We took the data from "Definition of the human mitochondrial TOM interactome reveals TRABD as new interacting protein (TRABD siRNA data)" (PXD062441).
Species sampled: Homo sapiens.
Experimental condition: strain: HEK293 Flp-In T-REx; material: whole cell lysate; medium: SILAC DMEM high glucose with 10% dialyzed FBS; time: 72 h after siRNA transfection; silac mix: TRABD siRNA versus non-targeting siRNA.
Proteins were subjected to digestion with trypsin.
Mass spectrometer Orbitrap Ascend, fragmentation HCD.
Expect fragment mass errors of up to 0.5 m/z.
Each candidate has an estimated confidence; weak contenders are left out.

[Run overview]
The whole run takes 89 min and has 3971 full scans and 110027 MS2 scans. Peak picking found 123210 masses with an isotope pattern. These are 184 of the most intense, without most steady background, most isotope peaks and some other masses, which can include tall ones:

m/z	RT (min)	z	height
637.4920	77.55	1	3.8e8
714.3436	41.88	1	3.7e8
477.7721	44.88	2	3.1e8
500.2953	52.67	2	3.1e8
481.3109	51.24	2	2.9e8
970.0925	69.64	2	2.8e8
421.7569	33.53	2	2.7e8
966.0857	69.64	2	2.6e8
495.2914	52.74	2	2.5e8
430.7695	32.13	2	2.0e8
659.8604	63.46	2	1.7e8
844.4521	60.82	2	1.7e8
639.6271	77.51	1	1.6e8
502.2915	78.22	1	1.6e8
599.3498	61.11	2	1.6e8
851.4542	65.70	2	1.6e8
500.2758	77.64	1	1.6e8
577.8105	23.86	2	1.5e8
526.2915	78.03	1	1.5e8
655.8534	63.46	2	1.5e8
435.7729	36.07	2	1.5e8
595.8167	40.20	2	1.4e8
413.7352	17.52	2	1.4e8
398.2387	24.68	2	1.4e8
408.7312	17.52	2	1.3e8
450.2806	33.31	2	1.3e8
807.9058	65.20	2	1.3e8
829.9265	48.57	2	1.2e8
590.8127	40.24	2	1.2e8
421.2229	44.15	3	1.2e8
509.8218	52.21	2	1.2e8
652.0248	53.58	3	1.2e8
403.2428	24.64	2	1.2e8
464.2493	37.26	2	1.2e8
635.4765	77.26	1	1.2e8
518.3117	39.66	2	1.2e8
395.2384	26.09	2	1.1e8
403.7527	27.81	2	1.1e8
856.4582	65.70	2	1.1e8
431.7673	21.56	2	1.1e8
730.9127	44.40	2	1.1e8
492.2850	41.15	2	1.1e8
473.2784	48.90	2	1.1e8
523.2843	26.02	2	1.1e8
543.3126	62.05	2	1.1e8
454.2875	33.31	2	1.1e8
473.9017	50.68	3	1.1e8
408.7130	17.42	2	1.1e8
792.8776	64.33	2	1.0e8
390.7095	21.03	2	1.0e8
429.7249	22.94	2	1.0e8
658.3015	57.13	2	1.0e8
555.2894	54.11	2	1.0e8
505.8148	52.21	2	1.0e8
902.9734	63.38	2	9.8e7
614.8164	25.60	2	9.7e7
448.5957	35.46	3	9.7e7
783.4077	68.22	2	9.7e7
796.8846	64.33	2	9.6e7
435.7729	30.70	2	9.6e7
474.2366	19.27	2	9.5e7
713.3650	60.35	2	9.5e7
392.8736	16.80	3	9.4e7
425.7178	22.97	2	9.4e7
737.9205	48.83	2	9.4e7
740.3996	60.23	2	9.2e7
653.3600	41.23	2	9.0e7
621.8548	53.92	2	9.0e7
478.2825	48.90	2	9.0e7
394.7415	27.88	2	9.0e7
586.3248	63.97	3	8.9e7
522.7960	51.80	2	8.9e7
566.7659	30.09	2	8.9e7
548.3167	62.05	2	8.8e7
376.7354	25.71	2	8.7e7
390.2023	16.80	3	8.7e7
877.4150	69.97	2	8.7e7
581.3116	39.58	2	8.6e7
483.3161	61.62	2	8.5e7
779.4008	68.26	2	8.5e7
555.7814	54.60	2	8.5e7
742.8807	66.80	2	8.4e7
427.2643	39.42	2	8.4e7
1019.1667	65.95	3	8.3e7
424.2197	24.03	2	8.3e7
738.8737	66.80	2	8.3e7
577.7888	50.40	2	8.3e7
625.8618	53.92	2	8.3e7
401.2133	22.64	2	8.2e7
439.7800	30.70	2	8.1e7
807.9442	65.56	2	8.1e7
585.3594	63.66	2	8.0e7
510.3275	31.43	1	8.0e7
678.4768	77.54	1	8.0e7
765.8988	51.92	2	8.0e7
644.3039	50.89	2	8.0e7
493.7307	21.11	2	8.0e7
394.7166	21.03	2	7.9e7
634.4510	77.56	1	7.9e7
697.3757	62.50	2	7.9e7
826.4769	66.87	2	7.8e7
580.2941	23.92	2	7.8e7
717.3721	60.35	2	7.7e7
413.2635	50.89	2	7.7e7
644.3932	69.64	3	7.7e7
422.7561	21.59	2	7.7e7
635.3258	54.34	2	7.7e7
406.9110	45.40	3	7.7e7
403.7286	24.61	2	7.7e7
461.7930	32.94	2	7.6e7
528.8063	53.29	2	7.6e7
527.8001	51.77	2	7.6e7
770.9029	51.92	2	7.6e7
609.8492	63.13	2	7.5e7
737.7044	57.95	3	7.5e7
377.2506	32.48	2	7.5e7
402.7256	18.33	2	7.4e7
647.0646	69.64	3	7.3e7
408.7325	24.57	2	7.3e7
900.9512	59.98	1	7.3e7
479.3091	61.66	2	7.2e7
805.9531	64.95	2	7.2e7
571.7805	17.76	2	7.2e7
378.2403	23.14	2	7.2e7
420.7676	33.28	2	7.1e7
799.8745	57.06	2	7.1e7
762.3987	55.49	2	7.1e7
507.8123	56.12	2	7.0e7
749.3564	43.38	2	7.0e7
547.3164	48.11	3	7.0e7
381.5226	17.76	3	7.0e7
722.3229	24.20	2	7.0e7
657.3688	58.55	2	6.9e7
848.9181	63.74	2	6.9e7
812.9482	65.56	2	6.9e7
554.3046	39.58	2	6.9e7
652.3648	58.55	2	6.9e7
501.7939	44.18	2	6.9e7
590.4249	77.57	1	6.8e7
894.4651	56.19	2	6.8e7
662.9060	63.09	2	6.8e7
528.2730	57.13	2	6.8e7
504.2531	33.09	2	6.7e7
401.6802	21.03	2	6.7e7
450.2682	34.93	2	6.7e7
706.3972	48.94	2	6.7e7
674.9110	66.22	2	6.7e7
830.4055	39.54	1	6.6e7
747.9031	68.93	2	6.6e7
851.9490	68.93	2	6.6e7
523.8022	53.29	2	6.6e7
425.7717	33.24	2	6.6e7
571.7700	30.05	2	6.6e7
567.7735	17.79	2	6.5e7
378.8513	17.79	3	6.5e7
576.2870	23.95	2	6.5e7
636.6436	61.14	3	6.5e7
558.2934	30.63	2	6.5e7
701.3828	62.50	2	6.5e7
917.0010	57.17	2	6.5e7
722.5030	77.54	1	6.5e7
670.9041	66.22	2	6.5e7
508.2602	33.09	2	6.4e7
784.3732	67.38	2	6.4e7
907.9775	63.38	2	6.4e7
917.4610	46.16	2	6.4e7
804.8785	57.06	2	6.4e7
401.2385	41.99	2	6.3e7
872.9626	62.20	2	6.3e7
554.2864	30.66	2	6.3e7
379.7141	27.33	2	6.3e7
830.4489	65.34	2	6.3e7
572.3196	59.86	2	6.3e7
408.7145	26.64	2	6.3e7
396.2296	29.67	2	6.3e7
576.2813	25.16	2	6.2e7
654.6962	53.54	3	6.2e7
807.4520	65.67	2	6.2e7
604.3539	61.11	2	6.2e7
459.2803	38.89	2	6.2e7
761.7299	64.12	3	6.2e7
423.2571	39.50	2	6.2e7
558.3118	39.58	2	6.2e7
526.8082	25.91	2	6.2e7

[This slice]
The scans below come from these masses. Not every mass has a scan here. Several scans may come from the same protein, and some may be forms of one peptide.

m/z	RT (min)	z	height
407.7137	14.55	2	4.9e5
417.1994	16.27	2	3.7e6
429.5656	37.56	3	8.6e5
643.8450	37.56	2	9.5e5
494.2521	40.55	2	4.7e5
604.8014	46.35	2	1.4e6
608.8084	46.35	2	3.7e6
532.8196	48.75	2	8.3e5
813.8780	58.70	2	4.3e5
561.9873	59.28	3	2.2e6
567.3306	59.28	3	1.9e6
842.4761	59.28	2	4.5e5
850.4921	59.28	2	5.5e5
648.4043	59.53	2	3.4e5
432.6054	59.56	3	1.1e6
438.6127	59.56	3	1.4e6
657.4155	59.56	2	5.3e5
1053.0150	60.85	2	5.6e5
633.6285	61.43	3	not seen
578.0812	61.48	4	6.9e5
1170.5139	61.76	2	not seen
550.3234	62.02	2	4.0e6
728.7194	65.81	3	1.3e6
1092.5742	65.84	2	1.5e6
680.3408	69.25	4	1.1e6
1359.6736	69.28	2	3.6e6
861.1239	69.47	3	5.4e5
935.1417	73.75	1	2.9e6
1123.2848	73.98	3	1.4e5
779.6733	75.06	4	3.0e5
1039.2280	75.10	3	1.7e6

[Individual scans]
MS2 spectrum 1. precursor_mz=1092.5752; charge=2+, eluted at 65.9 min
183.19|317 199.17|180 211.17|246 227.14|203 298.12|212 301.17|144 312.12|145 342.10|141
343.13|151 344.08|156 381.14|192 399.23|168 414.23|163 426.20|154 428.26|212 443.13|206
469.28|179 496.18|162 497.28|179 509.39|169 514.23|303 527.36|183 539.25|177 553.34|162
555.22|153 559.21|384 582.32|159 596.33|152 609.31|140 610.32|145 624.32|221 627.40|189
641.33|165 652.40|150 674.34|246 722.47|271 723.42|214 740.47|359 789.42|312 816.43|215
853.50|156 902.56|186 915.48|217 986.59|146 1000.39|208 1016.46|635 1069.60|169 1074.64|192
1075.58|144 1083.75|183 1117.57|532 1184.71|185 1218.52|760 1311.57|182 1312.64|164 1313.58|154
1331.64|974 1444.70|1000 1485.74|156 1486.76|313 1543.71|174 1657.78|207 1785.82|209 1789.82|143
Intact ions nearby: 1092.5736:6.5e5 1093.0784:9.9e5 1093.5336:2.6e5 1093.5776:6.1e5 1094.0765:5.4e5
Labelled peaks: 428.26 y3, 559.21 y4, 674.34 y5, 789.42 y6, 1016.46 y9, 1117.57 y10, 1218.52 y11, 1331.64 y12, 1444.70 y13, 1543.71 y14, 1657.78 y15, 1785.82 y17, 227.14 b2, 298.12 b3, 399.23 b4, 527.36 b6, 641.33 b7, 740.47 b8, 853.50 b9, 381.14 b4-H2O, 509.39 b6-H2O, 624.32 b7-NH3, 722.47 b8-H2O, 199.17 a2, 1083.75 precursor-H2O 2+
Best candidate: ILATGANVILTTGGIDDMC[+57.0215]LK[+8.0142] (0.99)

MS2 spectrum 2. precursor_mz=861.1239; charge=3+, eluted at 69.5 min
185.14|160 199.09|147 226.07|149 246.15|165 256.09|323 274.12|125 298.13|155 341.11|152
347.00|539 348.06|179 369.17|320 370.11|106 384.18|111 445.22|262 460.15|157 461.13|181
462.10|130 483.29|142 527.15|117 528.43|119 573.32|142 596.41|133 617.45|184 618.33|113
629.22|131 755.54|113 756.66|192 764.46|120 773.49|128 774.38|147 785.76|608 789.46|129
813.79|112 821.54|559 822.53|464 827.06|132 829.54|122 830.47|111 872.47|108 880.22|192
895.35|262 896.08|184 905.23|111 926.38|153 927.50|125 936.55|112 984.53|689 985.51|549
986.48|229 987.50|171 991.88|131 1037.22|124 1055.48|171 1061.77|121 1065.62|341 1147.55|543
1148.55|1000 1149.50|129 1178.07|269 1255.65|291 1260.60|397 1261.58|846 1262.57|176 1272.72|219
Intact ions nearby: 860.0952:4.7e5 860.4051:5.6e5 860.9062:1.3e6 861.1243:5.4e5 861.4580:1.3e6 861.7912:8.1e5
Labelled peaks: 256.09 y2, 789.46 y7, 926.38 y8, 1055.48 y9, 528.43 y9 2+, 1255.65 y11, 1037.22 y18 2+, 1065.62 y19 2+, 1178.07 y21 2+, 785.76 y21 3+
Best candidate: LLPQGTVIFEDISIEHFEGTVTK[+8.0142] (0.99)

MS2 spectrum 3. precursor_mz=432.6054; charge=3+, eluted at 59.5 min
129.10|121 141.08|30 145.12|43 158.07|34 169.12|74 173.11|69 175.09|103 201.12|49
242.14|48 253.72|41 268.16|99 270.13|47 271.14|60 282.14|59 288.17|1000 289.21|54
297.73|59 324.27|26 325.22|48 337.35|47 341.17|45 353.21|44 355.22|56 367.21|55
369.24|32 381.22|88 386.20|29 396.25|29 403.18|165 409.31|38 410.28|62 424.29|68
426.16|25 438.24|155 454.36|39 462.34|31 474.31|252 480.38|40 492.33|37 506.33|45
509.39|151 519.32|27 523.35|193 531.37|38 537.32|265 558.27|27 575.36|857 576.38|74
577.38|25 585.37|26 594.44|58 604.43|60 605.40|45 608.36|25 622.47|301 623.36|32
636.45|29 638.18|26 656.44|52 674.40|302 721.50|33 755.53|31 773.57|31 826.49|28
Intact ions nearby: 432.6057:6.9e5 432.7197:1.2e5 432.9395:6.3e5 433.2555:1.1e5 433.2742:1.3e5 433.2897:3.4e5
Labelled peaks: 175.09 y1, 288.17 y2, 403.18 y3, 474.31 y4, 575.36 y5, 674.40 y6, 242.14 b2, 355.22 b3, 523.35 b5, 622.47 b6, 721.50 b7, 158.07 y1-NH3, 270.13 y2-H2O, 271.14 y2-NH3, 386.20 y3-NH3, 558.27 y5-NH3, 506.33 b5-NH3, 604.43 b6-H2O, 438.24 b9-H2O 2+, 576.38 y5 iso1, 623.36 b6 iso1
Best candidate: LKLPAVVTADLR (0.99)

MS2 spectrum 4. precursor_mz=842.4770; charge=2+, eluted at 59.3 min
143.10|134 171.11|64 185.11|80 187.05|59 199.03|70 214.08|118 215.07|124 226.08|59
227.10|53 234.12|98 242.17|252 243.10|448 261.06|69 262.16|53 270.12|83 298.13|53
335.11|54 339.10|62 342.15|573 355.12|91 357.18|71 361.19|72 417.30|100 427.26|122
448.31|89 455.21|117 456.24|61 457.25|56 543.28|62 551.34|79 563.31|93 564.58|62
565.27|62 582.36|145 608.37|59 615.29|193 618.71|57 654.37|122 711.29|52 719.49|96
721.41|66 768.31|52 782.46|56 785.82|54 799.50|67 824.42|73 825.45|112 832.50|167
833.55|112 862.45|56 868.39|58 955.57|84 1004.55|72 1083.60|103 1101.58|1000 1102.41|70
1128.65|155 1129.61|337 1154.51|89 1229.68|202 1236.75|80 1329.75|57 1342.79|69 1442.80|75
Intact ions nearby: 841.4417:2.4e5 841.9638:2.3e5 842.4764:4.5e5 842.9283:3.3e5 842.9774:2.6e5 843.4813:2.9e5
Labelled peaks: 234.12 y2, 335.11 y3, 448.31 y4, 563.31 y5, 832.50 y8, 1101.58 y11, 551.34 y11 2+, 1229.68 y12, 615.29 y12 2+, 1342.79 y13, 721.41 y14 2+, 243.10 b2, 342.15 b3, 455.21 b4, 1236.75 b12, 1083.60 y11-H2O, 226.08 b2-NH3, 565.27 b5-H2O, 215.07 a2, 427.26 a4, 824.42 a8, 719.49 b7-H2O or y7, 1102.41 y11 iso1
Best candidate: IEVIKPGDLGVDLTSK (0.99)

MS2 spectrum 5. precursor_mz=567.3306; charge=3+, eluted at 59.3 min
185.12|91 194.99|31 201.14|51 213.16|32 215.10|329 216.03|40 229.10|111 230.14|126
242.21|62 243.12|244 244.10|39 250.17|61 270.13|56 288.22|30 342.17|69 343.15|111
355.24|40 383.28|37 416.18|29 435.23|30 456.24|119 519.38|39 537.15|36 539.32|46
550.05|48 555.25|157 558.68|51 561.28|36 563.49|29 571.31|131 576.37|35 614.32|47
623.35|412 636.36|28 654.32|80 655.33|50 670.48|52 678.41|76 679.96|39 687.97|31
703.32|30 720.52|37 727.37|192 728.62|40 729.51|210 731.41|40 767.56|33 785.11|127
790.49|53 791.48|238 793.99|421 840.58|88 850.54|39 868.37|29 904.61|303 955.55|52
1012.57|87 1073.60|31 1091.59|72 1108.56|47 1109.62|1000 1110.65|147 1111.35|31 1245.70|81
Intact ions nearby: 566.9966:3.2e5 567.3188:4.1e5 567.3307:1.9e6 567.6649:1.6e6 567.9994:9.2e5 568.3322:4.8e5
Relative to scan 4, the neutral mass is about 16.03 Da heavier. The peaks in common include that scan's b2 and b3. Shifted by that mass, divided by the ion's charge: scan 4's y12 to 1245.70, y14 2+ to 729.51.
Labelled peaks: 242.21 y2, 343.15 y3, 456.24 y4, 229.10 y4 2+, 571.31 y5, 727.37 y7, 840.58 y8, 1012.57 y10, 1109.62 y11, 555.25 y11 2+, 1245.70 y12, 729.51 y14 2+, 793.99 y15 2+, 243.12 b2, 342.17 b3, 1091.59 y11-H2O, 785.11 y15-H2O 2+, 215.10 a2, 1110.65 y11 iso1
Best candidate: IEVIK[+8.0142]PGDLGVDLTSK[+8.0142] (0.99)

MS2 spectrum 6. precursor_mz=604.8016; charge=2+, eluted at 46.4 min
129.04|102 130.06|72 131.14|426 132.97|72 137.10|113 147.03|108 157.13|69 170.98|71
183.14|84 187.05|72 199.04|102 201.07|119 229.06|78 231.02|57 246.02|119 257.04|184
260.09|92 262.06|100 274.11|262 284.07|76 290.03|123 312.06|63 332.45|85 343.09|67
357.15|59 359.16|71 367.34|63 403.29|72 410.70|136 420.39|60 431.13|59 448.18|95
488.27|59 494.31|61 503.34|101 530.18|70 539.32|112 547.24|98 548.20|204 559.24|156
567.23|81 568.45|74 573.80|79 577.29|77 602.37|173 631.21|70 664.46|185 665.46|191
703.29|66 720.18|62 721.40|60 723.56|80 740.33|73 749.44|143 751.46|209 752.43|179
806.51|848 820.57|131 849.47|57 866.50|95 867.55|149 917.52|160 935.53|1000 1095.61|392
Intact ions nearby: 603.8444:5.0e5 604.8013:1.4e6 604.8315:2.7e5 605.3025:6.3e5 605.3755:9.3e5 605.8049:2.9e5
Labelled peaks: 147.03 y1, 260.09 y2, 359.16 y3, 488.27 y4, 602.37 y5, 749.44 y6, 806.51 y7, 935.53 y8, 1095.61 y9, 548.20 y9 2+, 274.11 b2, 403.29 b3, 129.04 y1-H2O, 917.52 y8-H2O, 539.32 y9-H2O 2+, 703.29 b6-H2O, 246.02 a2
Best candidate: LC[+57.0215]EGFNEVLK (0.99)

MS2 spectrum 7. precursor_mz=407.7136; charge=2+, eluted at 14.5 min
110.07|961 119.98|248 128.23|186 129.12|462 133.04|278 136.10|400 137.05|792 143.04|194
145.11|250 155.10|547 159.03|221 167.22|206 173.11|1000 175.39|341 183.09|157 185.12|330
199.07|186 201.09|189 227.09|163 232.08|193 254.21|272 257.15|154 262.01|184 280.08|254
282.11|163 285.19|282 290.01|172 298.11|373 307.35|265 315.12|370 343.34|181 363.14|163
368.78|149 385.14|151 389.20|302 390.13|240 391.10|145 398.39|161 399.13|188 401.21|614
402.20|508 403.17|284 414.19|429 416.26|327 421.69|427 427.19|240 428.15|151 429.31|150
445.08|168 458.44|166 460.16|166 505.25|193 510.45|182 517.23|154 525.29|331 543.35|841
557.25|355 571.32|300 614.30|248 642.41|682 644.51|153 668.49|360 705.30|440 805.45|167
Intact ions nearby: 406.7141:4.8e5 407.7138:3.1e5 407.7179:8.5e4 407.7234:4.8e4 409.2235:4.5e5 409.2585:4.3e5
Labelled peaks: 155.10 y1, 254.21 y2, 414.19 y3, 543.35 y4, 642.41 y5, 173.11 b2, 401.21 b4, 137.05 y1-H2O, 145.11 a2
Best candidate: ATVEC[+57.0215]VK[+8.0142] (0.99)

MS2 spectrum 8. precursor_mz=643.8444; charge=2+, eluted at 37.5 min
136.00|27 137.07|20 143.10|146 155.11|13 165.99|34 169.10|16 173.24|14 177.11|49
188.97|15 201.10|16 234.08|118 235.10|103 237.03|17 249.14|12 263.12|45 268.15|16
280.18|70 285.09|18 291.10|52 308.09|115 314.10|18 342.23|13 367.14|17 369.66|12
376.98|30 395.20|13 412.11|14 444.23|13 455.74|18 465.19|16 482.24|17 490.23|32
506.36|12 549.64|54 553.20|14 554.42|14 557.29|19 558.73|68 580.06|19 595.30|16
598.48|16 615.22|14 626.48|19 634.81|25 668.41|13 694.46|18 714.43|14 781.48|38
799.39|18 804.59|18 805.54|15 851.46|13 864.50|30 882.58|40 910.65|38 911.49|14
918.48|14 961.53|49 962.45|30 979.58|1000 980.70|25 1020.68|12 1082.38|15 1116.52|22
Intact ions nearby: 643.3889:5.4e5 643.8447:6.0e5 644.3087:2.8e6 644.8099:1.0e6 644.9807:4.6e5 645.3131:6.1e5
Labelled peaks: 781.48 y7, 882.58 y8, 979.58 y9, 490.23 y9 2+, 1116.52 y10, 558.73 y10 2+, 308.09 b2, 961.53 y9-H2O, 143.10 a1, 280.18 a2, 634.81 precursor-H2O 2+, 136.00 imm(Y), 980.70 y9 iso1
Best candidate: [+57.0215]-IHPTSVISGYR (0.85)

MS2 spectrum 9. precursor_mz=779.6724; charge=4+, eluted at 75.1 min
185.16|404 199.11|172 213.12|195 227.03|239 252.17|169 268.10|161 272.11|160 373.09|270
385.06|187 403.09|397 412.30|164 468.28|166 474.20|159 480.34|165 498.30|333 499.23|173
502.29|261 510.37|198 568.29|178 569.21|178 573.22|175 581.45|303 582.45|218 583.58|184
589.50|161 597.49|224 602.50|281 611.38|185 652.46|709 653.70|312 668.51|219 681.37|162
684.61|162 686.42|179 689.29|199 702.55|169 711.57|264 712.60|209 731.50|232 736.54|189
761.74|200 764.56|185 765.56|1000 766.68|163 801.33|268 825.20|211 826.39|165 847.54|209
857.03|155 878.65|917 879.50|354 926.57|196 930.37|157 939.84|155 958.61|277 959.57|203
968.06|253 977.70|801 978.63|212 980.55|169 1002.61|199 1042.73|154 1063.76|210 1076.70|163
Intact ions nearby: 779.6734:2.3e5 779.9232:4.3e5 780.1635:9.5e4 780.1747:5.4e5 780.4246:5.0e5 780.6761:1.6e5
Labelled peaks: 510.37 y4, 581.45 y5, 652.46 y6, 765.56 y7, 878.65 y8, 977.70 y9, 1076.70 y10, 213.12 b2, 502.29 b4, 686.42 b6, 801.33 b7, 926.57 b17 2+, 968.06 b18-H2O 2+, 185.16 a2, 847.54 y17 2+ or b15 2+, 766.68 y7 iso1, 879.50 y8 iso1, 978.63 y9 iso1
Best candidate: VLC[+57.0215]ELADLQDK[+8.0142]EVGDGTTSVVIIAAELLK[+8.0142] (0.99)

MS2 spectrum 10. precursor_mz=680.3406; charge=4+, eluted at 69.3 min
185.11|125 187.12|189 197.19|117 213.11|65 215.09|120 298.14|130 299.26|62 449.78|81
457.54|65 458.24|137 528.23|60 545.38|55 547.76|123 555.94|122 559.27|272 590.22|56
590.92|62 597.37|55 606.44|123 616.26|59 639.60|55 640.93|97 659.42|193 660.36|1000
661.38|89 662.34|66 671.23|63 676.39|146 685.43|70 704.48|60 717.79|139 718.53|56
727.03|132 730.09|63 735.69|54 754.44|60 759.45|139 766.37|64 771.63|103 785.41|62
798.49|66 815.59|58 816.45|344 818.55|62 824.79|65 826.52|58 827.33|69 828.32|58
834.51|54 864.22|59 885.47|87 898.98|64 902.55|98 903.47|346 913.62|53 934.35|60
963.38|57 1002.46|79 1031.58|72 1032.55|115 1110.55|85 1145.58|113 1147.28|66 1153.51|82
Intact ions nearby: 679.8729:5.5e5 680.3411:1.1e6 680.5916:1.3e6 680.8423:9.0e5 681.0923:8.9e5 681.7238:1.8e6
Labelled peaks: 185.11 y1, 458.24 y3, 559.27 y4, 660.36 y5, 759.45 y6, 816.45 y7, 903.47 y8, 1153.51 y21 2+, 215.09 b2, 798.49 y7-H2O, 885.47 y8-H2O, 197.19 b2-H2O, 659.42 b6-H2O, 187.12 a2, 298.14 y2 or b3-H2O, 661.38 y5 iso1
Best candidate: LTTPTYGDLNHLVSATMSGVTTC[+57.0215]LR[+10.0083] (0.99)

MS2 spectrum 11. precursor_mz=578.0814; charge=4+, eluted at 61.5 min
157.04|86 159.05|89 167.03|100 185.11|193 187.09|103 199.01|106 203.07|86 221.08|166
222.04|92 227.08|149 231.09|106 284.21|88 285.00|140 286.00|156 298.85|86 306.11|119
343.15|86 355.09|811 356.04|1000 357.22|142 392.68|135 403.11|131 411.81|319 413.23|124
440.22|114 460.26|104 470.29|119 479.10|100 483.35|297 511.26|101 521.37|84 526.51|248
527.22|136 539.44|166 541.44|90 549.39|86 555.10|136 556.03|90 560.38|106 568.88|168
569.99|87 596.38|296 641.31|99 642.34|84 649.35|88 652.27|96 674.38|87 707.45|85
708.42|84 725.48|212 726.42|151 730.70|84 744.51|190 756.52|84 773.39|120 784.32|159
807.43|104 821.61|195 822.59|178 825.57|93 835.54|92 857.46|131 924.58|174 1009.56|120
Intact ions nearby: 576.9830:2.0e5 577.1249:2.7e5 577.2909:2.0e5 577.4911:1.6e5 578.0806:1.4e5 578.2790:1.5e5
Labelled peaks: 185.11 y1, 355.09 y3, 483.35 y4, 596.38 y5, 298.85 y5 2+, 725.48 y6, 411.81 y7 2+, 539.44 b5, 1009.56 b9, 744.51 b14 2+, 857.46 b16 2+, 521.37 b5-H2O, 284.21 y2 or b2, 707.45 y13 2+ or y6-H2O
Best candidate: K[+8.0142]FGVVLDEIK[+8.0142]PSSAPELQAVR[+10.0083] (0.99)

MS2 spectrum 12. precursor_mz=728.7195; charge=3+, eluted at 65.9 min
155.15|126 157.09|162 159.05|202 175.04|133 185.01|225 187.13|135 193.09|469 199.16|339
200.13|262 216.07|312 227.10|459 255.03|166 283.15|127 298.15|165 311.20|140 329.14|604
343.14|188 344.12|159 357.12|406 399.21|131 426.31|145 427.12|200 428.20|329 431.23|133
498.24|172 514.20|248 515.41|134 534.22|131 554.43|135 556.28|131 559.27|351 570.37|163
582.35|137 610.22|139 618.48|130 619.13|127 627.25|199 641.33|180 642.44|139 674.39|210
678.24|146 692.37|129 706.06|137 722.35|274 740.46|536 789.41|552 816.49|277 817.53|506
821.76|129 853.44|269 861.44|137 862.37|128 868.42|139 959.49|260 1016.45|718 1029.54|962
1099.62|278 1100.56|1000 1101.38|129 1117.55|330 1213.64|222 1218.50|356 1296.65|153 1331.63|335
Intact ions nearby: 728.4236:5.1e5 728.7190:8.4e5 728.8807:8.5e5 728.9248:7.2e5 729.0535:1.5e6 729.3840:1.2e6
The same neutral mass as scan 1, at another charge and at about the same time. Recurring here: that scan's y3, y4, y5, y6, y9, y10, y11 and y12.
Labelled peaks: 155.15 y1, 428.20 y3, 559.27 y4, 674.39 y5, 789.41 y6, 959.49 y8, 1016.45 y9, 1117.55 y10, 1218.50 y11, 610.22 y11 2+, 1331.63 y12, 227.10 b2, 298.15 b3, 399.21 b4, 641.33 b7, 740.46 b8, 853.44 b9, 534.22 b11 2+, 199.16 a2
Best candidate: ILATGANVILTTGGIDDMC[+57.0215]LK[+8.0142] (0.99)

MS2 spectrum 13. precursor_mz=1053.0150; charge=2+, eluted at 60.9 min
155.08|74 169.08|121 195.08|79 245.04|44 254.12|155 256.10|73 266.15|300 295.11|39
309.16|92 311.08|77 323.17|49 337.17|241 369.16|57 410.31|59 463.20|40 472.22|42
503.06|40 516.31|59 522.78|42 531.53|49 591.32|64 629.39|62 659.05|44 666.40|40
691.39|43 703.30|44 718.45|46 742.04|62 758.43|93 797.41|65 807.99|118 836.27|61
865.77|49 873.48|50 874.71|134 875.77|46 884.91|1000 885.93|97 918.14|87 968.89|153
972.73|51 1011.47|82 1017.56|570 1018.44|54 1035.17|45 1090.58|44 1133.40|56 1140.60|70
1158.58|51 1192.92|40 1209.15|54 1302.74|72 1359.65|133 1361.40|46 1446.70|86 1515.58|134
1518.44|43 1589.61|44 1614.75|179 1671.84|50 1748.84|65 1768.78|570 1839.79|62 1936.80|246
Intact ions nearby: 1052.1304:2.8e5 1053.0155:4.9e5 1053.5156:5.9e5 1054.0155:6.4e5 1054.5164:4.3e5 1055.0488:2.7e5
Labelled peaks: 155.08 y1, 254.12 y2, 369.16 y3, 516.31 y4, 629.39 y5, 758.43 y6, 873.48 y7, 1158.58 y10, 1302.74 y12, 1359.65 y13, 1446.70 y14, 1614.75 y16, 807.99 y16 2+, 1671.84 y17, 1768.78 y18, 884.91 y18 2+, 1839.79 y19, 1936.80 y20, 968.89 y20 2+, 1017.56 y21 2+, 169.08 b2, 266.15 b3, 337.17 b4, 1133.40 b14, 1589.61 b18, 1140.60 y10-H2O, 309.16 a4, 463.20 a6, 718.45 a9
Best candidate: APPAPGPASGGSGEVDELFDVK[+8.0142] (0.99)

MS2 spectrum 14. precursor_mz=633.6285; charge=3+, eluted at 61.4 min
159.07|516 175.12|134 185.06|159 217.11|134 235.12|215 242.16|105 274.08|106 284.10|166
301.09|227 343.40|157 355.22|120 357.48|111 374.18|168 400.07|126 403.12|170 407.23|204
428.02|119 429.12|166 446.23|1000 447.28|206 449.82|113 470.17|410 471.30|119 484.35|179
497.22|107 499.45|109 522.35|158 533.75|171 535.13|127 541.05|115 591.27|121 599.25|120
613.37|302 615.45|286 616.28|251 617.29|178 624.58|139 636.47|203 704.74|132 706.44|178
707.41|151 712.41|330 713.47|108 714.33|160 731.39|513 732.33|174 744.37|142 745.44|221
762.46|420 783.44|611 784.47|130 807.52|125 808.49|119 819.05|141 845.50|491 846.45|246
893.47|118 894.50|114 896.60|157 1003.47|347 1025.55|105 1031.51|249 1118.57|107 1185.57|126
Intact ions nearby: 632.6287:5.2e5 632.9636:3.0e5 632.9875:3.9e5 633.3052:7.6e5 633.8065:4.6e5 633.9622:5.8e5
Labelled peaks: 185.06 y1, 355.22 y3, 484.35 y4, 613.37 y5, 712.41 y6, 783.44 y7, 896.60 y8, 1025.55 y9, 1185.57 y10, 470.17 b4, 714.33 b6, 1003.47 b8, 284.10 y2 or b5 2+, 471.30 b4 iso1, 713.47 y6 iso1, 784.47 y7 iso1
Best candidate: HSMNPFC[+57.0215]EIAVEEAVR[+10.0083] (0.99)

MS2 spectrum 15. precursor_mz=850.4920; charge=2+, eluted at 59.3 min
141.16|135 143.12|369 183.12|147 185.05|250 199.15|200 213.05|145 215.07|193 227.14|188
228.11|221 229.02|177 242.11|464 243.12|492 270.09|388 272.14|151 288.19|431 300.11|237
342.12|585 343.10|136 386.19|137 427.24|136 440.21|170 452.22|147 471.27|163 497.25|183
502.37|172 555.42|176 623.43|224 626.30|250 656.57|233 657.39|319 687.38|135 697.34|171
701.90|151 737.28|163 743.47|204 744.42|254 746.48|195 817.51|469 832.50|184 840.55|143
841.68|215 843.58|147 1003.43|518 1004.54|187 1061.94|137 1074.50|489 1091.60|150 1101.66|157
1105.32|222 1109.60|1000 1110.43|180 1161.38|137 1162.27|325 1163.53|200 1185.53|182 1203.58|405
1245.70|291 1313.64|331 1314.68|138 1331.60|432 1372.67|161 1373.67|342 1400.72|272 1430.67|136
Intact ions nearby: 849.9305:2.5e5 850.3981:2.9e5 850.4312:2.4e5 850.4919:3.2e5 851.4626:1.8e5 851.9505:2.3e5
The same neutral mass as scan 5, at another charge and at about the same time. Recurring here: that scan's b2, b3, y2, y8, y11, y11 2+ and y12.
Labelled peaks: 242.11 y2, 840.55 y8, 1109.60 y11, 555.42 y11 2+, 1245.70 y12, 623.43 y12 2+, 243.12 b2, 342.12 b3, 1091.60 y11-H2O, 215.07 a2, 427.24 a4, 832.50 a8, 1101.66 a11, 841.68 precursor-H2O 2+, 1110.43 y11 iso1
Best candidate: IEVIK[+8.0142]PGDLGVDLTSK[+8.0142] (0.80)

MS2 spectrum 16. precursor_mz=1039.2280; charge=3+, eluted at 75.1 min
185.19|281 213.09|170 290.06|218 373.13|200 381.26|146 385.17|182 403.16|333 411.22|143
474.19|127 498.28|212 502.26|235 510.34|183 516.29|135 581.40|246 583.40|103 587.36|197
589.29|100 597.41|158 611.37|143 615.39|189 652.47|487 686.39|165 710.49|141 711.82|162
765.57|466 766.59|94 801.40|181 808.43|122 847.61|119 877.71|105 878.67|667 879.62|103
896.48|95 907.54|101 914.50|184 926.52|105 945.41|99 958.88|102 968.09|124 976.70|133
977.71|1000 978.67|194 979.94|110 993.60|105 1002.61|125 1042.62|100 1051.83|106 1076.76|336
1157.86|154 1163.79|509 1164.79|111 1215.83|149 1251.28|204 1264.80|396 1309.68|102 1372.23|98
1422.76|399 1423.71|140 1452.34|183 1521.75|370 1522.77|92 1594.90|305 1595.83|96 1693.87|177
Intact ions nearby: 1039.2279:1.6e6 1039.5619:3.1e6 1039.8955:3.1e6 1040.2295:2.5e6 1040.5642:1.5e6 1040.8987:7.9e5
Same neutral mass as scan 9, at another charge and at about the same time. Recurring here: scan 9's b17 2+, y4, y5, y6, y7, y8, y9 and y10.
Labelled peaks: 381.26 y3, 510.34 y4, 581.40 y5, 652.47 y6, 765.57 y7, 878.67 y8, 977.71 y9, 1076.76 y10, 1163.79 y11, 1264.80 y12, 1594.90 y16, 979.94 y19 2+, 1215.83 y23 2+, 1251.28 y24 2+, 1372.23 y26 2+, 1452.34 y27 2+, 213.09 b2, 373.13 b3, 502.26 b4, 615.39 b5, 686.39 b6, 801.40 b7, 914.50 b8, 1042.62 b9, 1422.76 b12, 1521.75 b13, 1693.87 b15, 926.52 b17 2+, 597.41 b5-H2O, 896.48 b8-H2O, 968.09 b18-H2O 2+, 185.19 a2, 587.36 a5, 711.82 b12 2+ or y14 2+, 847.61 b15 2+ or y17 2+, 766.59 y7 iso1, 879.62 y8 iso1, 978.67 y9 iso1, 1164.79 y11 iso1, 1423.71 b12 iso1, 1522.77 b13 iso1, 1595.83 y16 iso1
Best candidate: VLC[+57.0215]ELADLQDK[+8.0142]EVGDGTTSVVIIAAELLK[+8.0142] (0.99)

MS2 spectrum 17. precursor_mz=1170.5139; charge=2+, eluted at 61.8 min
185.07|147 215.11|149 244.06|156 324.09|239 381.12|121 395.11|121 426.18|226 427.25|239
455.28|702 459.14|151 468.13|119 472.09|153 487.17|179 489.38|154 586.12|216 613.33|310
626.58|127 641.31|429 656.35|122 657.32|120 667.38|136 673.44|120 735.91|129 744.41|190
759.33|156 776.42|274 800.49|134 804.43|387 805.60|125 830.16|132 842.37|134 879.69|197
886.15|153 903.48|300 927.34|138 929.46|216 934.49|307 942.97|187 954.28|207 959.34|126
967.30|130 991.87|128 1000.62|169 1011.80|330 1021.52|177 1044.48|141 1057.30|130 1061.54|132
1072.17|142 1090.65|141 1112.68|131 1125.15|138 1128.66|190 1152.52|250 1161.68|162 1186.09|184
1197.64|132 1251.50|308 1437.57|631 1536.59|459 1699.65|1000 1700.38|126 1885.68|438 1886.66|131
Labelled peaks: 185.07 y1, 472.09 y4, 934.49 y8, 1251.50 y11, 626.58 y11 2+, 1437.57 y13, 1536.59 y14, 1699.65 y15, 1885.68 y16, 1011.80 y17 2+, 455.28 b4, 641.31 b5, 804.43 b6, 903.48 b7, 1128.66 b10-H2O, 427.25 a4, 613.33 a5, 776.42 a6, 1061.54 a9 or y18 2+, 1161.68 precursor-H2O 2+, 805.60 b6 iso1, 1886.66 y16 iso1
Best candidate: AFVHWYVGEGMEEGEFSEAR[+10.0083] (0.99)

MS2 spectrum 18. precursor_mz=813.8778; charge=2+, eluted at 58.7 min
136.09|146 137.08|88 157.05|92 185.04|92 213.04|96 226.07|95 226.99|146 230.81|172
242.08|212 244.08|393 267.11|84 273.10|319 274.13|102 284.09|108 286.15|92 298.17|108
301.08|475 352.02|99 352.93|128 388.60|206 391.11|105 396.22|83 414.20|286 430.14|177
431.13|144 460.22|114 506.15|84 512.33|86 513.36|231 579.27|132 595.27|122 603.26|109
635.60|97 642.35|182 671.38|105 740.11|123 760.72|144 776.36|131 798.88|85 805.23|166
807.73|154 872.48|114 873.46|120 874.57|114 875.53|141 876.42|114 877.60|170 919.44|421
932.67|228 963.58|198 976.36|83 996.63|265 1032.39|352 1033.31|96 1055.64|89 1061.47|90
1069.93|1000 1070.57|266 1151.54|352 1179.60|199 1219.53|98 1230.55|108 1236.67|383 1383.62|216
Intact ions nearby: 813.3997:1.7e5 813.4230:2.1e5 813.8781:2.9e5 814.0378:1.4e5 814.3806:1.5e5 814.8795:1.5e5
Labelled peaks: 242.08 y2, 414.20 y4, 513.36 y5, 642.35 y6, 919.44 y8, 460.22 y8 2+, 1032.39 y9, 1179.60 y10, 1236.67 y11, 1383.62 y12, 244.08 b2, 391.11 b3, 595.27 b5, 396.22 y4-H2O, 1219.53 y11-NH3, 226.07 b2-H2O, 226.99 b2-NH3, 430.14 b4-H2O, 136.09 imm(Y), 1033.31 y9 iso1
Best candidate: DQFGFINYEVGDSK[+8.0142] (0.99)

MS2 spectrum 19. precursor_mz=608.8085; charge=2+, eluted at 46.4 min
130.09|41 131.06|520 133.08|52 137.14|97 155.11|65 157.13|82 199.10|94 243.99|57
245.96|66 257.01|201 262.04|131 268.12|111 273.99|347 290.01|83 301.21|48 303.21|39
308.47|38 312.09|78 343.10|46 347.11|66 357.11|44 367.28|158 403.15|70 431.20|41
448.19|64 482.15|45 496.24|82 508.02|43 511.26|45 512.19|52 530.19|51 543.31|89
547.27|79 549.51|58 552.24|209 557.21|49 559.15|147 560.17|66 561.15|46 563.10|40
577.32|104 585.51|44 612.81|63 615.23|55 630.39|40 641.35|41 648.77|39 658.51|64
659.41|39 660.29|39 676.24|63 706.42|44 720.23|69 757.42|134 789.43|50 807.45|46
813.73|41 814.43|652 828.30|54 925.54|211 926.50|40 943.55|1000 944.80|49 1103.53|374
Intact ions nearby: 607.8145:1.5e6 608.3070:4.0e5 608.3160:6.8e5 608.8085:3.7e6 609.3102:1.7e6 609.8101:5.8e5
Compared with scan 6, the neutral mass is about 8.01 Da heavier. Shared peaks include scan 6's b2 and b3. Moved by the same mass: that scan's y1 to 155.11, y2 to 268.12, y3 to 367.28, y4 to 496.24, y6 to 757.42.
Labelled peaks: 155.11 y1, 268.12 y2, 367.28 y3, 496.24 y4, 757.42 y6, 814.43 y7, 943.55 y8, 1103.53 y9, 552.24 y9 2+, 273.99 b2, 403.15 b3, 137.14 y1-H2O, 925.54 y8-H2O, 543.31 y9-H2O 2+
Best candidate: LC[+57.0215]EGFNEVLK[+8.0142] (0.99)

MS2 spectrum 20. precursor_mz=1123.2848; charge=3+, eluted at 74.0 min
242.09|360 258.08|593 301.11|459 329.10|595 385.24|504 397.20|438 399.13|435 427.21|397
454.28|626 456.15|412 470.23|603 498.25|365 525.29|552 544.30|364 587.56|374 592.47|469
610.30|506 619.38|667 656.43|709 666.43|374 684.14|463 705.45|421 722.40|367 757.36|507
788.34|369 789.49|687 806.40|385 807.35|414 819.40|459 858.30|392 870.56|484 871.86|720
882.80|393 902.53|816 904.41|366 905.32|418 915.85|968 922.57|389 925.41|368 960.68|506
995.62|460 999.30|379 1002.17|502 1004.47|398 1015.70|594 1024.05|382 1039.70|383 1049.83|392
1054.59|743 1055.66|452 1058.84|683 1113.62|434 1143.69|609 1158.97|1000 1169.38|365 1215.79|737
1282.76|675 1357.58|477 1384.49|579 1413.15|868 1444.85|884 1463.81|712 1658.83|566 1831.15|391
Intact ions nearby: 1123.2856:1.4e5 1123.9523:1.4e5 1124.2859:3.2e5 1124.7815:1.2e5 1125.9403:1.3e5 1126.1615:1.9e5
Labelled peaks: 385.24 y3, 656.43 y6, 757.36 y7, 870.56 y8, 1054.59 y10, 1282.76 y12, 915.85 y18 2+, 1024.05 y20 2+, 1058.84 y21 2+, 1158.97 y23 2+, 1215.79 y24 2+, 1413.15 y28 2+, 1463.81 y29 2+, 258.08 b3, 329.10 b4, 925.41 b20 2+, 525.29 b6-H2O, 1055.66 y10 iso1
Best candidate: SLGALTGPQLLSLAQSPAGSHVLDAILTSPSVTR[+10.0083] (0.99)

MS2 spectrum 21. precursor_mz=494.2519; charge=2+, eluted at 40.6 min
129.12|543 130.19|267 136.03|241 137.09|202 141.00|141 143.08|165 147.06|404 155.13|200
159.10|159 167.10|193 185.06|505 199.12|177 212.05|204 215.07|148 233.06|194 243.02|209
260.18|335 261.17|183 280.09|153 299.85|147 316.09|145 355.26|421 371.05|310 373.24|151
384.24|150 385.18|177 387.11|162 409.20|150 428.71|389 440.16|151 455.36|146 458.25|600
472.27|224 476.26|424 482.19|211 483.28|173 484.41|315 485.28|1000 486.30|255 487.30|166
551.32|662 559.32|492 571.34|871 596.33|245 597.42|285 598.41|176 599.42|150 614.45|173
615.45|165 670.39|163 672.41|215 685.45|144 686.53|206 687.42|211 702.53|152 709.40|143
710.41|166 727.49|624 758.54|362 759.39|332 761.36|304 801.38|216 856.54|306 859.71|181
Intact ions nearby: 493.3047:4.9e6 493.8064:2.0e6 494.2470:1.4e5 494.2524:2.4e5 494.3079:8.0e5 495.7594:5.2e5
Labelled peaks: 185.06 y1, 316.09 y2, 387.11 y3, 458.25 y4, 571.34 y5, 670.39 y6, 727.49 y7, 672.41 b7, 167.10 y1-H2O, 710.41 y7-NH3, 243.02 b2-H2O, 233.06 a2, 485.28 precursor-H2O 2+
Best candidate: EMGVIAAMR[+10.0083] (0.99)

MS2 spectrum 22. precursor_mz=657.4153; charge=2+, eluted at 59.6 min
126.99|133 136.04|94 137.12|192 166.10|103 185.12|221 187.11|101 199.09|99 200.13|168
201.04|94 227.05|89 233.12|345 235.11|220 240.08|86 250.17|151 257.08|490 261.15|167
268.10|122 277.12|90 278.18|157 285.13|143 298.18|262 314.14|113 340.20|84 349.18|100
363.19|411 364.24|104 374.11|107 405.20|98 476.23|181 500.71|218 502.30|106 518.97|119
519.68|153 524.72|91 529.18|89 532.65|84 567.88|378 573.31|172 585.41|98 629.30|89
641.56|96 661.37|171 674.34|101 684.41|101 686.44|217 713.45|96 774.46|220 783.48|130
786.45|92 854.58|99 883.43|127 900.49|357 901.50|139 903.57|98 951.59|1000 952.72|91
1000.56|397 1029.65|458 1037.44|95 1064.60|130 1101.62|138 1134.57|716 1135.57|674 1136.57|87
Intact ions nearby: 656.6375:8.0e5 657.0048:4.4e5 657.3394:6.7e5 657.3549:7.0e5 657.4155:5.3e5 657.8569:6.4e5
Labelled peaks: 185.12 y1, 298.18 y2, 585.41 y5, 684.41 y6, 783.48 y7, 854.58 y8, 951.59 y9, 476.23 y9 2+, 1064.60 y10, 250.17 b2, 363.19 b3, 233.12 b2-NH3, 364.24 b3 iso1, 952.72 y9 iso1
Best candidate: LK[+8.0142]LPAVVTADLR[+10.0083] (0.99)

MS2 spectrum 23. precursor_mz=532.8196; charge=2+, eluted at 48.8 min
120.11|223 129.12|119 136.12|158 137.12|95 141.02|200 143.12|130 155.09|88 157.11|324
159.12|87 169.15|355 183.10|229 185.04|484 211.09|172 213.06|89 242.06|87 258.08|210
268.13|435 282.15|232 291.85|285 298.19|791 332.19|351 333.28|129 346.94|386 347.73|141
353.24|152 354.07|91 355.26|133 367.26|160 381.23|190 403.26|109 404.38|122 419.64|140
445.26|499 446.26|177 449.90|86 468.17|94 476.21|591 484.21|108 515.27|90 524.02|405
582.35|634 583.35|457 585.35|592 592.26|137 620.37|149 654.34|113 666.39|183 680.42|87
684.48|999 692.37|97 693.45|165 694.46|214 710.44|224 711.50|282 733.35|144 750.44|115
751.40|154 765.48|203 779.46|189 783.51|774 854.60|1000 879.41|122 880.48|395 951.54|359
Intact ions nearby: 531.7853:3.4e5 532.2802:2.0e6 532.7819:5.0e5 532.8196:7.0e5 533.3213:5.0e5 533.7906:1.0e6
Against scan 22, this peptide measures about 249.19 Da lighter. Recurring here: scan 22's y1, y2, y5, y6, y7, y8, y9 and y9 2+.
Labelled peaks: 185.04 y1, 298.19 y2, 484.21 y4, 585.35 y5, 684.48 y6, 783.51 y7, 854.60 y8, 951.54 y9, 476.21 y9 2+, 211.09 b2, 282.15 b3, 381.23 b4, 880.48 b9, 666.39 y6-H2O, 765.48 y7-H2O, 183.10 a2, 353.24 a4, 524.02 precursor-H2O 2+
Best candidate: LPAVVTADLR[+10.0083] (0.99)

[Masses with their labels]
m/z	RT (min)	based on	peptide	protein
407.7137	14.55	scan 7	ATVEC[+57.0215]VK[+8.0142]	CSDE1
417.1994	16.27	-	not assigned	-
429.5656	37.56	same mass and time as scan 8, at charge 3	[+57.0215]-IHPTSVISGYR	TCP1
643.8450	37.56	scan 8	[+57.0215]-IHPTSVISGYR	TCP1
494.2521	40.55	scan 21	EMGVIAAMR[+10.0083]	CSDE1
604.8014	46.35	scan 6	LC[+57.0215]EGFNEVLK	CHCHD2
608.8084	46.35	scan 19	LC[+57.0215]EGFNEVLK[+8.0142]	CHCHD2
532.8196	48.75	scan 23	LPAVVTADLR[+10.0083]	ETFB
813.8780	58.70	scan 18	DQFGFINYEVGDSK[+8.0142]	CSDE1
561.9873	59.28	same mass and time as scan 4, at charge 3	IEVIKPGDLGVDLTSK	ETFB
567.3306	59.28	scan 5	IEVIK[+8.0142]PGDLGVDLTSK[+8.0142]	ETFB
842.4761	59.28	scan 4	IEVIKPGDLGVDLTSK	ETFB
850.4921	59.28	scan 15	IEVIK[+8.0142]PGDLGVDLTSK[+8.0142] (uncertain)	ETFB, if the peptide is right
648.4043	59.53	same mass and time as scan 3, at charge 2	LKLPAVVTADLR	ETFB
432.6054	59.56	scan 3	LKLPAVVTADLR	ETFB
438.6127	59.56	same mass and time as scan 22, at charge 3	LK[+8.0142]LPAVVTADLR[+10.0083]	ETFB
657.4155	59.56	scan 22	LK[+8.0142]LPAVVTADLR[+10.0083]	ETFB
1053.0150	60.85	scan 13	APPAPGPASGGSGEVDELFDVK[+8.0142]	COPE
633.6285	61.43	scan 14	HSMNPFC[+57.0215]EIAVEEAVR[+10.0083]	ETFB
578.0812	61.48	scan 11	K[+8.0142]FGVVLDEIK[+8.0142]PSSAPELQAVR[+10.0083]	COPE
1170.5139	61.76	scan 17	AFVHWYVGEGMEEGEFSEAR[+10.0083]	TUBA1A (or a close relative)
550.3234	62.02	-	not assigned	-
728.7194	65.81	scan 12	ILATGANVILTTGGIDDMC[+57.0215]LK[+8.0142]	TCP1
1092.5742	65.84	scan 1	ILATGANVILTTGGIDDMC[+57.0215]LK[+8.0142]	TCP1
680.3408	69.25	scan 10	LTTPTYGDLNHLVSATMSGVTTC[+57.0215]LR[+10.0083]	TUBB (or a close relative)
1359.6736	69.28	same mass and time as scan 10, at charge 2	LTTPTYGDLNHLVSATMSGVTTC[+57.0215]LR[+10.0083]	TUBB (or a close relative)
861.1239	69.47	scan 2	LLPQGTVIFEDISIEHFEGTVTK[+8.0142]	CSDE1
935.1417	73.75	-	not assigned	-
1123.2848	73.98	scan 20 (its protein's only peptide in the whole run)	SLGALTGPQLLSLAQSPAGSHVLDAILTSPSVTR[+10.0083]	NOP9 (rests on one peptide)
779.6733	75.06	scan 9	VLC[+57.0215]ELADLQDK[+8.0142]EVGDGTTSVVIIAAELLK[+8.0142]	TCP1
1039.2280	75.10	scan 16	VLC[+57.0215]ELADLQDK[+8.0142]EVGDGTTSVVIIAAELLK[+8.0142]	TCP1

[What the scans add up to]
- Scans 1, 8, 9, 12 and 16: 3 peptides of T-complex protein 1 subunit alpha (TCP1, P17987). These scans cover residues 74-102, 112-122 and 278-298 of its 556 residues.
- Scans 2, 7, 18 and 21: 4 peptides of Cold shock domain-containing protein E1 (CSDE1, O75534). These scans cover residues 247-269, 349-357 and 676-696 of its 798 residues.
- Scans 3, 4, 5, 14, 22 and 23: 4 peptides of Electron transfer flavoprotein subunit beta (ETFB, P38117). These scans cover residues 36-51, 175-186 and 206-221 of its 255 residues. Scan 15 may belong here too.
- Scans 11 and 13: 2 peptides of Coatomer subunit epsilon (COPE, O14579). These scans cover residues 2-23 and 65-85 of its 308 residues.